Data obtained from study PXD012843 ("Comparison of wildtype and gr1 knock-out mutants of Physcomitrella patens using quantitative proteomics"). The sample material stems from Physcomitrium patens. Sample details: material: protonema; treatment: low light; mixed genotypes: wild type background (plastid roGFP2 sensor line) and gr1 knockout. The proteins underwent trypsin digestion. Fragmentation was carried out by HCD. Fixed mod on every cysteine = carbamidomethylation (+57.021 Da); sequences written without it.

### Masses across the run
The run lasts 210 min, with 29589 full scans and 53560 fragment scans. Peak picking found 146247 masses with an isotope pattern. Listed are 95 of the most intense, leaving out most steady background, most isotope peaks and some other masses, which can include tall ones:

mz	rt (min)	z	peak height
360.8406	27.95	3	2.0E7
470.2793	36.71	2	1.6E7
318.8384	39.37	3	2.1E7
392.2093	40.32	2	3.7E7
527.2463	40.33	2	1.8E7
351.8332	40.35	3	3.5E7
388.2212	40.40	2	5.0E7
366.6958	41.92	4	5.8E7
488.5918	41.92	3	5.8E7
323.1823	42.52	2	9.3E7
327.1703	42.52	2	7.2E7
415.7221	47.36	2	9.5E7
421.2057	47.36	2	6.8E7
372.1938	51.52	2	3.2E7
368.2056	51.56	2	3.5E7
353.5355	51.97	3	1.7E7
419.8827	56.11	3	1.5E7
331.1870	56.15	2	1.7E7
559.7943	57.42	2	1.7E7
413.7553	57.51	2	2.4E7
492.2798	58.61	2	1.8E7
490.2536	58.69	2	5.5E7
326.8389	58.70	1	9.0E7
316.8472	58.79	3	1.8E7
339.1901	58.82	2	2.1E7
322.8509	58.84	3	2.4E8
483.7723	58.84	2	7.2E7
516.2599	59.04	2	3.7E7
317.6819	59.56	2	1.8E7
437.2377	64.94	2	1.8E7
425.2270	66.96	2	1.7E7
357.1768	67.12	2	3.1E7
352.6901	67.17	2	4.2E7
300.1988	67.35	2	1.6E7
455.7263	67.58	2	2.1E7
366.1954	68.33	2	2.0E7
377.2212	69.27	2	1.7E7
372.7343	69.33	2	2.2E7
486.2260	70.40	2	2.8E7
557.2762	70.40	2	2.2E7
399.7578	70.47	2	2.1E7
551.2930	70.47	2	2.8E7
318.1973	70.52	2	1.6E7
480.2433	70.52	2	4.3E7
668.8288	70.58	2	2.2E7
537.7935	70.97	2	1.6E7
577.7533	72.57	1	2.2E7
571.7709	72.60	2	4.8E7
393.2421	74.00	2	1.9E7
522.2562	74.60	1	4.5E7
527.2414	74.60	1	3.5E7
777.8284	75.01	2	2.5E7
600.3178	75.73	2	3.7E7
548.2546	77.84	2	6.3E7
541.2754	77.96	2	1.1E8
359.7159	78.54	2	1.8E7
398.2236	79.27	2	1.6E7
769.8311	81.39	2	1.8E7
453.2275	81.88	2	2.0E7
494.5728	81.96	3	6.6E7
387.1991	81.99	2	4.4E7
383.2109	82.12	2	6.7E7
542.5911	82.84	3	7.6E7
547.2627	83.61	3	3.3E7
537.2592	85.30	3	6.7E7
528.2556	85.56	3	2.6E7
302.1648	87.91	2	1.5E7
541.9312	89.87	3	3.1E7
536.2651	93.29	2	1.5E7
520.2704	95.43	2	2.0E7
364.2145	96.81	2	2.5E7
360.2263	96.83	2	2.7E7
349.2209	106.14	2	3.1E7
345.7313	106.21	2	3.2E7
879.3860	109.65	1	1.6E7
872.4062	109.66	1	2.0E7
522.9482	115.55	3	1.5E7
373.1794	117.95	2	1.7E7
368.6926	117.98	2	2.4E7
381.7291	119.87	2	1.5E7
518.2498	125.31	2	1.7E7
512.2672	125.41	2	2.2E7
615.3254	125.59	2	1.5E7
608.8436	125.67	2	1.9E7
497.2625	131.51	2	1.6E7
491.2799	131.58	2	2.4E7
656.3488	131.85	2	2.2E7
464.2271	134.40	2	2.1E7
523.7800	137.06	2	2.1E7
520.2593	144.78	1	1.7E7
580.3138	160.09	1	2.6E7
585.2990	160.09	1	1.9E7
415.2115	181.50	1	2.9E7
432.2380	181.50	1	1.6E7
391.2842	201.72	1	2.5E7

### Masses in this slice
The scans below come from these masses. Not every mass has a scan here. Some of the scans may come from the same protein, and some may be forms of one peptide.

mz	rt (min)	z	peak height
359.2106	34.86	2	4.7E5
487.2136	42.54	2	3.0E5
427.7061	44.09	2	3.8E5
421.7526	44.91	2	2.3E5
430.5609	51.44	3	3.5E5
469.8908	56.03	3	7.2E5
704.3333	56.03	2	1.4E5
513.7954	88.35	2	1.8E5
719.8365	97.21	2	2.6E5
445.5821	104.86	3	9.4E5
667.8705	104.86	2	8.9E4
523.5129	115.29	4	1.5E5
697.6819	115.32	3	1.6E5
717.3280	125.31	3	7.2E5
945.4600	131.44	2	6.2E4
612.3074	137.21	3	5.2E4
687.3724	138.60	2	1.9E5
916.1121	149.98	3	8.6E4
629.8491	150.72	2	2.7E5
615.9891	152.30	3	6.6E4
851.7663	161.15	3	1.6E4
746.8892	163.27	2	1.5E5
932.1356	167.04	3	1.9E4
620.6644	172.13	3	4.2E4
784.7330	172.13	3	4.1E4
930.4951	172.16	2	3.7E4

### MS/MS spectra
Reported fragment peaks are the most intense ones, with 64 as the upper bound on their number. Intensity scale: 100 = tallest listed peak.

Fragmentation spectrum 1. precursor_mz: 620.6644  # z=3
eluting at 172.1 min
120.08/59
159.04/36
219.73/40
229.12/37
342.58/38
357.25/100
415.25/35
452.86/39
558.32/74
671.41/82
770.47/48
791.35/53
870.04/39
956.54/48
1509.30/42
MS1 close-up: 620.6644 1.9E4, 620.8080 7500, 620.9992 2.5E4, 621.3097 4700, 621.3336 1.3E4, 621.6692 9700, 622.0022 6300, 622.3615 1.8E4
Peptide matches:
1. EAQEYGLIDAVISNPLK | 90%
From: ATP-dependent Clp protease proteolytic subunit (LOC112276961, A0A2K1IGD6)
Ion assignments: {"y3": 357.25, "y6": 671.41, "y5": 558.32, "b7": 791.35, "y9": 956.54, "y7": 770.47, "ID internal": 229.12}

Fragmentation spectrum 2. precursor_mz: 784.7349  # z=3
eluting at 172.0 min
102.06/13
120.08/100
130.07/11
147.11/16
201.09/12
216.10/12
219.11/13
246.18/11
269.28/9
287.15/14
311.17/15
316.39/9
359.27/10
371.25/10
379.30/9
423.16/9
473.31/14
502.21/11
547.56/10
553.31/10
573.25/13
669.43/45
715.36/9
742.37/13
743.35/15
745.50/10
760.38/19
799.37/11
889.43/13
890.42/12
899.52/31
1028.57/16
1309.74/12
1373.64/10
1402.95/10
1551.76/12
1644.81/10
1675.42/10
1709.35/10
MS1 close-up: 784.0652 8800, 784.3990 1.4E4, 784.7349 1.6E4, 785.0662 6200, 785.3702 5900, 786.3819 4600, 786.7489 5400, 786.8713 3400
Peptide matches:
1. QWFGAGIFAENTETEPVNIVK as its M+2 isotope | 90%
From: DUF1118 domain-containing protein (LOC112276765, A0A2K1IF16)
Ion assignments: {"immonium F": 120.08, "y6": 669.43, "y8": 899.52, "b7": 760.38, "y1": 147.11, "y9": 1028.57, "PVN internal": 311.17, "b7-NH3": 743.35, "a2": 287.15, "y4": 473.31, "immonium E": 102.06, "b5-NH3": 573.25, "FA internal": 219.11, "b7-H2O": 742.37, "b8-H2O": 889.43, "b8-NH3": 890.42, "NT internal": 216.10, "AE internal": 201.09, "b4-NH3": 502.21, "y2": 246.18, "y3": 359.27}

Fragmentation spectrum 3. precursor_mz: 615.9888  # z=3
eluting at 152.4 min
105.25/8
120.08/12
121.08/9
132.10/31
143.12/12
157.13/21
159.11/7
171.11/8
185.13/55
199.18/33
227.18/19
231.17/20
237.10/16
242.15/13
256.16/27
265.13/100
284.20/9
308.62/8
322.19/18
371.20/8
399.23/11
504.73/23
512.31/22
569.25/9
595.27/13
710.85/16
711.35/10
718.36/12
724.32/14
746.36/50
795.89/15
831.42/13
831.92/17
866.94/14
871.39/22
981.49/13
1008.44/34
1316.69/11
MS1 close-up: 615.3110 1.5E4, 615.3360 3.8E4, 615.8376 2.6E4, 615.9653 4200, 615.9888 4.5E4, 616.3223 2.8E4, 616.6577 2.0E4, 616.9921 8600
Peptide matches:
1. IAAVAGELLHFEGSEFR | 99%
From: CASTOR/POLLUX/SYM8 ion channel conserved domain-containing protein (LOC112283644, A0A2K1KGJ5)
Ion assignments: {"b2": 185.13, "y13 2+": 746.36, "y8": 1008.44, "LL-CO internal": 199.18, "b3": 256.16, "y8 2+": 504.73, "y7": 871.39, "a2": 157.13, "LL internal": 227.18, "y2": 322.19, "y15 2+ isotope": 831.92, "y12 2+": 710.85, "y14 2+": 795.89, "y6": 724.32, "y16 2+": 866.94, "y15 2+": 831.42, "AAV internal": 242.15, "y5": 595.27, "AV-CO internal": 143.12, "immonium F": 120.08, "AV internal": 171.11}

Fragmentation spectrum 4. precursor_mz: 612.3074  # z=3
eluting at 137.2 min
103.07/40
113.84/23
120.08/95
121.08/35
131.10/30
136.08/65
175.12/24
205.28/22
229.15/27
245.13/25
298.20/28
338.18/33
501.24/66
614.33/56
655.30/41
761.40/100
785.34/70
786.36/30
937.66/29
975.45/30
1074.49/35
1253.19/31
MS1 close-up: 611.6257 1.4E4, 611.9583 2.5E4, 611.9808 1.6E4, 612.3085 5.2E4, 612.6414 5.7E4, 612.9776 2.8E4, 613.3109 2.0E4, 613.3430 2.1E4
Peptide matches:
1. IENKPDDYVFIYYR | 90%
From: VDE lipocalin domain-containing protein (LOC112279974, A0A2K1KUF6)
Ion assignments: {"y5": 761.40, "immonium F": 120.08, "y3": 501.24, "immonium Y": 136.08, "y4": 614.33, "b9": 1074.49, "y2": 338.18, "b8": 975.45, "y1": 175.12}

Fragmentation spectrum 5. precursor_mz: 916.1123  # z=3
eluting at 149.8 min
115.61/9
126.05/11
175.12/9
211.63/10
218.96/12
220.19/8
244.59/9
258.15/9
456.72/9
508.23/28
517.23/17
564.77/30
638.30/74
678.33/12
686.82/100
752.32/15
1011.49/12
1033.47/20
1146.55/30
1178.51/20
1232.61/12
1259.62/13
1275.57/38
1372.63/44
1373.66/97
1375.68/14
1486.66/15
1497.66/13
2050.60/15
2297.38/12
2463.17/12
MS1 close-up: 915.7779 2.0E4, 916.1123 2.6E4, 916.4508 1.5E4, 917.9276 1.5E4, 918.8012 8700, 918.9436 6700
Peptide matches:
1. TRPNSDGGFTLINPPPETVFEEGDR as its M+1 isotope | 90%
From: CASTOR/POLLUX/SYM8 ion channel conserved domain-containing protein (LOC112283644, A0A2K1KGJ5)
Ion assignments: {"y12 2+": 686.82, "b13": 1373.66, "y11 2+": 638.30, "y12": 1372.63, "y11": 1275.57, "b11": 1146.55, "b11-H2O 2+": 564.77, "b10-H2O 2+": 508.23, "y10": 1178.51, "b10": 1033.47, "b10 2+": 517.23, "y6": 752.32, "y13": 1486.66, "b12": 1259.62, "b13-H2O 2+": 678.33, "y1": 175.12, "b2": 258.15}

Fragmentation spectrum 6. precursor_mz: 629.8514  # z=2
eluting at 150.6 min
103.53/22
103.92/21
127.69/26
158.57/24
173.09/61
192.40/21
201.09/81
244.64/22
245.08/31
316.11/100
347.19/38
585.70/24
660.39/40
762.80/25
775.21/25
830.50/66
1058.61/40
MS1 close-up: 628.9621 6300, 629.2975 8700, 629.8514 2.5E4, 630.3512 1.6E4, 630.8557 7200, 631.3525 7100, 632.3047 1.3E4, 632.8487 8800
Peptide matches:
1. AEDLGLLSLAEK | 90%
From: DUF1118 domain-containing protein (LOC112276765, A0A2K1IF16)
Ion assignments: {"b3": 316.11, "b2": 201.09, "y8": 830.50, "a2": 173.09, "y6": 660.39, "y10": 1058.61, "y3": 347.19, "ED internal": 245.08}

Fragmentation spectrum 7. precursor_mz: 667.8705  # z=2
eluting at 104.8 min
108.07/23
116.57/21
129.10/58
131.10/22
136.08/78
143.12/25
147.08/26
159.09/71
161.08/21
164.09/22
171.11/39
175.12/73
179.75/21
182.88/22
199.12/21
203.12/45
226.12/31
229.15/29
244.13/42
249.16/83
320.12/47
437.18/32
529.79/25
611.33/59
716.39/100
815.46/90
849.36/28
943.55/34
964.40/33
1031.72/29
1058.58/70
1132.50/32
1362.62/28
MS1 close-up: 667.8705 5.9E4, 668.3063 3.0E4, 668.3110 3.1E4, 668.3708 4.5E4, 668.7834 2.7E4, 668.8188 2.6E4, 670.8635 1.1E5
Peptide matches:
1. IYDKVEELGIR | 99%
From: Uncharacterized protein (LOC112277892, A9T3H9)
Ion assignments: {"y6": 716.39, "y7": 815.46, "a2": 249.16, "immonium Y": 136.08, "y1": 175.12, "y9": 1058.58, "y10 2+": 611.33, "DK internal": 244.13, "LG internal": 171.11, "y8": 943.55, "LG-CO internal": 143.12, "y9 2+": 529.79}

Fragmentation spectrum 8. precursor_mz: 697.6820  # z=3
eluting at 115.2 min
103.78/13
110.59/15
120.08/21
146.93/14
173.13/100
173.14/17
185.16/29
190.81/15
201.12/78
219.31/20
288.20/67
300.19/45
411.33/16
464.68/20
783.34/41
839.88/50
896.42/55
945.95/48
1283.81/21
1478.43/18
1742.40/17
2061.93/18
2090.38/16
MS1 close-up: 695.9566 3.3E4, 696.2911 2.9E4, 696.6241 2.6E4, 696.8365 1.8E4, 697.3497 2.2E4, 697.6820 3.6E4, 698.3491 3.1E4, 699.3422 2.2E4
Peptide matches:
1. SIVILGDKDKEDMDEDLR | 90%
From: CASTOR/POLLUX/SYM8 ion channel conserved domain-containing protein (LOC112283644, A0A2K1KGJ5)
Ion assignments: {"a2": 173.13, "b2": 201.12, "y2": 288.20, "y15 2+": 896.42, "y14 2+": 839.88, "y16 2+": 945.95, "b3": 300.19, "y13 2+": 783.34}

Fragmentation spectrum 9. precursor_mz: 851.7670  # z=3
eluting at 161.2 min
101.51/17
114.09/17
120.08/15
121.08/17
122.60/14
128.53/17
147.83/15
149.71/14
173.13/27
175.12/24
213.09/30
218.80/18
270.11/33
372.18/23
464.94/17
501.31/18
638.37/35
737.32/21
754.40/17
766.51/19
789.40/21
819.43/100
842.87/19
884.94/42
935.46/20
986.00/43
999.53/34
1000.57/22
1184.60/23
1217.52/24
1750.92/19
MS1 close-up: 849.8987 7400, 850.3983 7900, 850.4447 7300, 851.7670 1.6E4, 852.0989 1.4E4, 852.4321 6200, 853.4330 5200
Peptide matches:
1. IGPDTVTTMPDGALNAFVDHGVVAR | 90%
From: Uncharacterized protein (LOC112277892, A9T3H9)
Ion assignments: {"y16 2+": 819.43, "y19 2+": 986.00, "y17 2+": 884.94, "y6": 638.37, "y9": 999.53, "GPD internal": 270.11, "PD internal": 213.09, "y1": 175.12, "y11": 1184.60, "y18 2+": 935.46, "y5": 501.31, "immonium F": 120.08}

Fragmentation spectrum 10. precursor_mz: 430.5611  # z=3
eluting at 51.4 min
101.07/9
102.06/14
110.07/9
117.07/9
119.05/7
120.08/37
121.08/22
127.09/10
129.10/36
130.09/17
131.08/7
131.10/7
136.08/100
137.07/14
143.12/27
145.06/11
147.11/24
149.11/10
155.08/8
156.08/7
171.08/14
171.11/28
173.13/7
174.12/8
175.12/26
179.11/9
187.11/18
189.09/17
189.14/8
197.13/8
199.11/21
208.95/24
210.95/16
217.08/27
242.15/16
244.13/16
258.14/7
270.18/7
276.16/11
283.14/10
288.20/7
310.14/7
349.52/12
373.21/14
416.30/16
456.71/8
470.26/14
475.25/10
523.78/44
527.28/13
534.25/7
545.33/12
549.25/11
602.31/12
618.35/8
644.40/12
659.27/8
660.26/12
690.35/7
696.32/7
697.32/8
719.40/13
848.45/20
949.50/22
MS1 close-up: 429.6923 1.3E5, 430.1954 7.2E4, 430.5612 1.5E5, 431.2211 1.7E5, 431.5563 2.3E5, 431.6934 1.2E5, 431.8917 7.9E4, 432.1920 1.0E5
Peptide matches:
1. SGVPTETSDLRK | 99%
From: CASTOR/POLLUX/SYM8 ion channel conserved domain-containing protein (LOC112283644, A0A2K1KGJ5)
Ion assignments: {"y9 2+": 523.78, "y1-H2O": 129.10, "y1": 147.11, "y8": 949.50, "y7": 848.45, "y1-NH3": 130.09, "y3": 416.30, "b3": 244.13, "immonium E": 102.06, "y6": 719.40, "y9 3+": 349.52, "b2": 145.06, "y8 2+": 475.25, "a2": 117.07, "y5": 618.35}

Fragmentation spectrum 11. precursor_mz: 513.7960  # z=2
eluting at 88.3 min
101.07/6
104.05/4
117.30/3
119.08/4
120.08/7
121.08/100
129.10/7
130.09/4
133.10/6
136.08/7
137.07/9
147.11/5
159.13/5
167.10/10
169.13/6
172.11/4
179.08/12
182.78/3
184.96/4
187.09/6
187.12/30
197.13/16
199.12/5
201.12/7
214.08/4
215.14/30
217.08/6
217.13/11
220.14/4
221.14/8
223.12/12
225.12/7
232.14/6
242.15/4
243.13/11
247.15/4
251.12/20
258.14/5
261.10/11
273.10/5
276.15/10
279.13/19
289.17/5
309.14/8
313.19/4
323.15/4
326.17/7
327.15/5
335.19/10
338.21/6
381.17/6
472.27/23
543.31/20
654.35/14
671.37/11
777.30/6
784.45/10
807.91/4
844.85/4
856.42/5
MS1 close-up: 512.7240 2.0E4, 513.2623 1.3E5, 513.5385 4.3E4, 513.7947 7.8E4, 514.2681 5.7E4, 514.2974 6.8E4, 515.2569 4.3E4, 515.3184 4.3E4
Peptide matches:
1. ELIQAPVEK | 99%
From: Chalcone-flavonone isomerase family protein (LOC112277939, A9T3E4)
Ion assignments: {"a2": 215.14, "y4": 472.27, "y5": 543.31, "y6-NH3": 654.35, "y6": 671.37, "b2": 243.13, "y2": 276.15, "y7": 784.45, "b2-H2O": 225.12, "PVE internal": 326.17, "y1-H2O": 129.10, "immonium Q": 101.07, "b3-H2O": 338.21, "y1": 147.11, "y2-H2O": 258.14, "y1-NH3": 130.09, "IQA internal": 313.19}

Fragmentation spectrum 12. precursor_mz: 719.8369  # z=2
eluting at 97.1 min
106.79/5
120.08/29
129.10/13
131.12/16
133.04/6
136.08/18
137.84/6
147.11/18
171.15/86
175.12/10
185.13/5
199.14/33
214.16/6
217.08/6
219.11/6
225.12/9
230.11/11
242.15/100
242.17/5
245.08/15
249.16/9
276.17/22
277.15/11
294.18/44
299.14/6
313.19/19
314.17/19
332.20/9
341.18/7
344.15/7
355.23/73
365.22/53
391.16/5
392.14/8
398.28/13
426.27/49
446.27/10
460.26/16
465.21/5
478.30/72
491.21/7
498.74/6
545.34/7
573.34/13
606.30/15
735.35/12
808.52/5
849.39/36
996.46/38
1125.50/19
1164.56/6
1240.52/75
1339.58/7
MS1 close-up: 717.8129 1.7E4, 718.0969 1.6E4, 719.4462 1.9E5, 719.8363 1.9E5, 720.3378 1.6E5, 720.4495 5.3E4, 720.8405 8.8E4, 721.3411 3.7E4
Peptide matches:
1. VVDEFNECAVTR | 99%
From: VDE lipocalin domain-containing protein (LOC112279974, A0A2K1KUF6)
Ion assignments: {"a2": 171.15, "y10": 1240.52, "y8": 996.46, "y7": 849.39, "b2": 199.14, "immonium F": 120.08, "y2": 276.17, "y9": 1125.50, "b3": 314.17, "y5": 606.30, "y6": 735.35, "y4": 446.27, "y1": 175.12, "DEF internal": 392.14, "VDE internal": 344.15, "VDEF internal": 491.21, "immonium C(cam)": 133.04, "y8 2+": 498.74, "EFN internal": 391.16}

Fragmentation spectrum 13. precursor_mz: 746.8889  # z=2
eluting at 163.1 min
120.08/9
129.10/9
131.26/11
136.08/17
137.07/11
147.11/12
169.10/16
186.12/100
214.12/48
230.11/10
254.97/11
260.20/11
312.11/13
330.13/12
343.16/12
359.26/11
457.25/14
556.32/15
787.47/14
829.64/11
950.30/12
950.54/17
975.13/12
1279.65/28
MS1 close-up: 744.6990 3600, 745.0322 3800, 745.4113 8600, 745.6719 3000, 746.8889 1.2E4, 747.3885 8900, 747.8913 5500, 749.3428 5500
Peptide matches:
1. NVEEAYWELVIK | 99%
From: Uncharacterized protein (LOC112277892, A9T3H9)
Ion assignments: {"a2": 186.12, "b2": 214.12, "y10": 1279.65, "immonium Y": 136.08, "y7": 950.54, "y6": 787.47, "y1": 147.11, "b3": 343.16, "y2": 260.20, "y3": 359.26, "y1-H2O": 129.10}

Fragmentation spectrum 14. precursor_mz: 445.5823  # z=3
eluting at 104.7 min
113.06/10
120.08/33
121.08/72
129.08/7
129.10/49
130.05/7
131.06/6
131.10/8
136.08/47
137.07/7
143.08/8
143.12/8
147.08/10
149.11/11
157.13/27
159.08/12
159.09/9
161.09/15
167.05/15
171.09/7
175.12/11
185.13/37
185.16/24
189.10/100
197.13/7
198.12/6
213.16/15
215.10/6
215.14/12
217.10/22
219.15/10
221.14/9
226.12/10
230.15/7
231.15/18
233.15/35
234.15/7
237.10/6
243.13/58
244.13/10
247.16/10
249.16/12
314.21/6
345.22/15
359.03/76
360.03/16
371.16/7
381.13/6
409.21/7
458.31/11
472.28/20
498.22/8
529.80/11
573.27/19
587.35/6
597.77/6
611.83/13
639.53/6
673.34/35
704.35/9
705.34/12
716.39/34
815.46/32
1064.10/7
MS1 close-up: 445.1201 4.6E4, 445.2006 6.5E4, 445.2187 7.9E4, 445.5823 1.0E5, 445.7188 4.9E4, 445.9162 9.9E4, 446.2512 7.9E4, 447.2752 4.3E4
The same neutral mass as scan 7, at another charge and at about the same time. Shared peaks include that scan's y1, y6, y7 and y9 2+.
Peptide matches:
1. IYDKVEELGIR | 99%
From: Uncharacterized protein (LOC112277892, A9T3H9)
Ion assignments: {"immonium Y": 136.08, "y6": 716.39, "y7": 815.46, "y8 2+": 472.28, "y3": 345.22, "a2": 249.16, "y9 2+": 529.80, "y1": 175.12, "y4": 458.31, "y5": 587.35}

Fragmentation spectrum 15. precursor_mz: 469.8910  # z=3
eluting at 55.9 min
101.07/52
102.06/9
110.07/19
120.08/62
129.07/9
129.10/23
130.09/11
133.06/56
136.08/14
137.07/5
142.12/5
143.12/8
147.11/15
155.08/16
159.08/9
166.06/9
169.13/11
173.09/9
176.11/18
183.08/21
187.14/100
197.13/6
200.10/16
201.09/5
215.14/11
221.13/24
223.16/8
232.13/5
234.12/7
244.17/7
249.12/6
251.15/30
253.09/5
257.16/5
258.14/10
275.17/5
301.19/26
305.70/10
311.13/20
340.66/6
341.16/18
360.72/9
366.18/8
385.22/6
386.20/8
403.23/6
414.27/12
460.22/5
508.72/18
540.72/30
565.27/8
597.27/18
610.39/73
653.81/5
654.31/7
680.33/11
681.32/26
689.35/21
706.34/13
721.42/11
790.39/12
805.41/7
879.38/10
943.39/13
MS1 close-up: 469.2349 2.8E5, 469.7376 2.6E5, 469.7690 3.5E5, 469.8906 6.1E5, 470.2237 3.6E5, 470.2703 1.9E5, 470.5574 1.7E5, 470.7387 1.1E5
Peptide matches:
1. TLLHDM(+15.99)YDQQK | 99%
From: Uncharacterized protein (LOC112277892, A9T3H9)
Ion assignments: {"a2": 187.14, "immonium Q": 101.07, "y8 2+": 540.72, "y5": 681.32, "y1-H2O": 129.10, "immonium H": 110.07, "y8-CH4SO 2+": 508.72, "y5 2+": 341.16, "y9 2+": 597.27, "y1": 147.11, "immonium Y": 136.08, "y7": 943.39, "b2": 215.14, "y1-NH3": 130.09, "y7-CH4SO": 879.38, "y2-NH3": 258.14, "y9-CH4SO 2+": 565.27, "LHD internal": 366.18, "y3-NH3": 386.20, "b2-H2O": 197.13, "y3": 403.23, "y3-H2O": 385.22, "y2-H2O": 257.16, "y10 2+": 653.81, "y2": 275.17}

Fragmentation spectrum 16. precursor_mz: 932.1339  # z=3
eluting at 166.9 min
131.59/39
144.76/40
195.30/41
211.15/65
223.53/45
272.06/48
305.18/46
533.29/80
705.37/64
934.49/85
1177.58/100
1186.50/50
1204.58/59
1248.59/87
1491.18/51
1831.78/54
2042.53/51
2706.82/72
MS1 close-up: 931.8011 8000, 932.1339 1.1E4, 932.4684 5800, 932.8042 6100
Peptide matches:
1. SAGGDGYISVEVSPLLANETQATIDSAK as its M+1 isotope | 60%
2. other | 40%
From: Uncharacterized protein (LOC112277892, A9T3H9), if the peptide is right
Ion assignments: {"y11": 1177.58, "y12": 1248.59, "y9": 934.49, "y5": 533.29, "y7": 705.37, "y3": 305.18}

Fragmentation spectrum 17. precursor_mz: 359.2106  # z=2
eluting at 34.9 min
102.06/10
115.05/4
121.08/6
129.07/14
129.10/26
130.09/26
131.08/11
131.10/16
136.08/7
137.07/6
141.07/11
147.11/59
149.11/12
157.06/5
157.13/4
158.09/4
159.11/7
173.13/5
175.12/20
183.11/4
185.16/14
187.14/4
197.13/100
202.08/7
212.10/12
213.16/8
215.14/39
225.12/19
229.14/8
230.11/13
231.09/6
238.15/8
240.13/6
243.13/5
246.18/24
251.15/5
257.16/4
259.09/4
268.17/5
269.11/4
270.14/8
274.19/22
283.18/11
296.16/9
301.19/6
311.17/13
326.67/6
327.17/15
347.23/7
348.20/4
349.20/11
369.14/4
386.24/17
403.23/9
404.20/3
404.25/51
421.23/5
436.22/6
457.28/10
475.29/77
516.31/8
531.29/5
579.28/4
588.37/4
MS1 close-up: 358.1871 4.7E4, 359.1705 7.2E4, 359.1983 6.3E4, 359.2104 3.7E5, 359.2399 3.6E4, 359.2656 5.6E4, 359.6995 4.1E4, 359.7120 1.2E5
Peptide matches:
1. ELAGTVK | 98%
From: Uncharacterized protein (LOC112278276, A9TPE0)
Ion assignments: {"y5": 475.29, "y1": 147.11, "y4": 404.25, "a2": 215.14, "y1-H2O": 129.10, "y1-NH3": 130.09, "y2": 246.18, "b2-H2O": 225.12, "y4-H2O": 386.24, "AG internal": 129.07, "AGT internal": 230.11, "AGT-H2O internal": 212.10, "y5-H2O": 457.28, "a1": 102.06, "b3-H2O": 296.16, "y5-H2O 2+": 229.14, "y5 2+": 238.15, "y3": 347.23, "b2": 243.13, "y6": 588.37}

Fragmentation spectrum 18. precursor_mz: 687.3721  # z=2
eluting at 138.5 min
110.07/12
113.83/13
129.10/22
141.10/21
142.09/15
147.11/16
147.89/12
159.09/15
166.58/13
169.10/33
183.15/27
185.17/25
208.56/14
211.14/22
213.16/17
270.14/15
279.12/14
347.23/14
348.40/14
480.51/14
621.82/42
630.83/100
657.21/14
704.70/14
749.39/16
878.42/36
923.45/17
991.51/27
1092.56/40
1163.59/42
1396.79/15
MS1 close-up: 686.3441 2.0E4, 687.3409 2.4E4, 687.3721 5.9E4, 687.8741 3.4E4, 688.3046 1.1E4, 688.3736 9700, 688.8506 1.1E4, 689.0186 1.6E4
Peptide matches:
1. IPATLECIESIK | 99%
From: Uncharacterized protein (LOC112277892, A9T3H9)
Ion assignments: {"y11 2+": 630.83, "y11-H2O 2+": 621.82, "y10": 1163.59, "y9": 1092.56, "y7": 878.42, "PA internal": 169.10, "a2": 183.15, "y8": 991.51, "y1-H2O": 129.10, "b2": 211.14, "PA-CO internal": 141.10, "y1": 147.11, "y6": 749.39, "PAT internal": 270.14, "y3": 347.23}

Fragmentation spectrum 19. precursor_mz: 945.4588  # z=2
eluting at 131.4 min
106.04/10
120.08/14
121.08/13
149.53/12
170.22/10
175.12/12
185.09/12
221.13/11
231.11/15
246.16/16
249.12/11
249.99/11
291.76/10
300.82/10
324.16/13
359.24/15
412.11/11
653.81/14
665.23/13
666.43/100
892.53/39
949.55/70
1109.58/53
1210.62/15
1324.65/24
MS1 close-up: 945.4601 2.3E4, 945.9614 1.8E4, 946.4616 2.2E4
Peptide matches:
1. FTTTDNTCGPEPPLLAR | 99%
From: VDE lipocalin domain-containing protein (LOC112279974, A0A2K1KUF6)
Ion assignments: {"y6": 666.43, "y9": 949.55, "y10": 1109.58, "y8": 892.53, "y12": 1324.65, "y2": 246.16, "y11": 1210.62, "b2-H2O": 231.11, "y3": 359.24, "immonium F": 120.08, "PEP internal": 324.16, "y1": 175.12, "a2": 221.13, "b2": 249.12}

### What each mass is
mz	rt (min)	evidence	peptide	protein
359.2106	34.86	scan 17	ELAGTVK	Uncharacterized protein (A9TPE0)
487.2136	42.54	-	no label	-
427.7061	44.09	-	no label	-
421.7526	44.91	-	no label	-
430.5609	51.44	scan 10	SGVPTETSDLRK	CASTOR/POLLUX/SYM8 ion channel conserved domain-containing protein (A0A2K1KGJ5)
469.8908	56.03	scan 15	TLLHDM(+15.99)YDQQK	Uncharacterized protein (A9T3H9)
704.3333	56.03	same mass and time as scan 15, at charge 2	TLLHDM(+15.99)YDQQK	Uncharacterized protein (A9T3H9)
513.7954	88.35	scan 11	ELIQAPVEK	Chalcone-flavonone isomerase family protein (A9T3E4)
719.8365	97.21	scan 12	VVDEFNECAVTR	VDE lipocalin domain-containing protein (A0A2K1KUF6)
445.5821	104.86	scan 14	IYDKVEELGIR	Uncharacterized protein (A9T3H9)
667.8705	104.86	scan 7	IYDKVEELGIR	Uncharacterized protein (A9T3H9)
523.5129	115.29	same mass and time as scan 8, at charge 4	SIVILGDKDKEDMDEDLR	CASTOR/POLLUX/SYM8 ion channel conserved domain-containing protein (A0A2K1KGJ5)
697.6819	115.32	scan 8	SIVILGDKDKEDMDEDLR	CASTOR/POLLUX/SYM8 ion channel conserved domain-containing protein (A0A2K1KGJ5)
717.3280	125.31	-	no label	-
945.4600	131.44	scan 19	FTTTDNTCGPEPPLLAR	VDE lipocalin domain-containing protein (A0A2K1KUF6)
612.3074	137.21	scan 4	IENKPDDYVFIYYR	VDE lipocalin domain-containing protein (A0A2K1KUF6)
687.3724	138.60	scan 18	IPATLECIESIK	Uncharacterized protein (A9T3H9)
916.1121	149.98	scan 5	TRPNSDGGFTLINPPPETVFEEGDR as its M+1 isotope	CASTOR/POLLUX/SYM8 ion channel conserved domain-containing protein (A0A2K1KGJ5)
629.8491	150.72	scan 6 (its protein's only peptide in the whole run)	AEDLGLLSLAEK	DUF1118 domain-containing protein (A0A2K1IF16) (rests on one peptide)
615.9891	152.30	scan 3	IAAVAGELLHFEGSEFR	CASTOR/POLLUX/SYM8 ion channel conserved domain-containing protein (A0A2K1KGJ5)
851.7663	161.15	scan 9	IGPDTVTTMPDGALNAFVDHGVVAR	Uncharacterized protein (A9T3H9)
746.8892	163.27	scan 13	NVEEAYWELVIK	Uncharacterized protein (A9T3H9)
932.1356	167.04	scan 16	SAGGDGYISVEVSPLLANETQATIDSAK as its M+1 isotope (uncertain)	Uncharacterized protein (A9T3H9), if the peptide is right
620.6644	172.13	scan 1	EAQEYGLIDAVISNPLK	ATP-dependent Clp protease proteolytic subunit (A0A2K1IGD6)
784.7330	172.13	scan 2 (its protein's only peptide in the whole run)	QWFGAGIFAENTETEPVNIVK as its M+2 isotope	DUF1118 domain-containing protein (A0A2K1IF16) (rests on one peptide)
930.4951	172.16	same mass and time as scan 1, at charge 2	EAQEYGLIDAVISNPLK	ATP-dependent Clp protease proteolytic subunit (A0A2K1IGD6)

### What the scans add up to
- Scans 2 and 6: 2 peptides of DUF1118 domain-containing protein (LOC112276765, A0A2K1IF16). These scans cover residues 65-85 and 124-135 of its 200 residues.
- Scans 3, 5, 8 and 10: 4 peptides of CASTOR/POLLUX/SYM8 ion channel conserved domain-containing protein (LOC112283644, A0A2K1KGJ5). These scans cover residues 311-328, 345-356, 476-492 and 522-546 of its 825 residues.
- Scans 4, 12 and 19: 3 peptides of VDE lipocalin domain-containing protein (LOC112279974, A0A2K1KUF6). These scans cover residues 205-216, 332-345 and 388-404 of its 531 residues.
- Scans 7, 9, 13, 14, 15 and 18: 5 peptides of Uncharacterized protein (LOC112277892, A9T3H9). These scans cover residues 77-87, 143-154, 212-223, 354-378 and 390-400 of its 438 residues. Scan 16 may belong here too.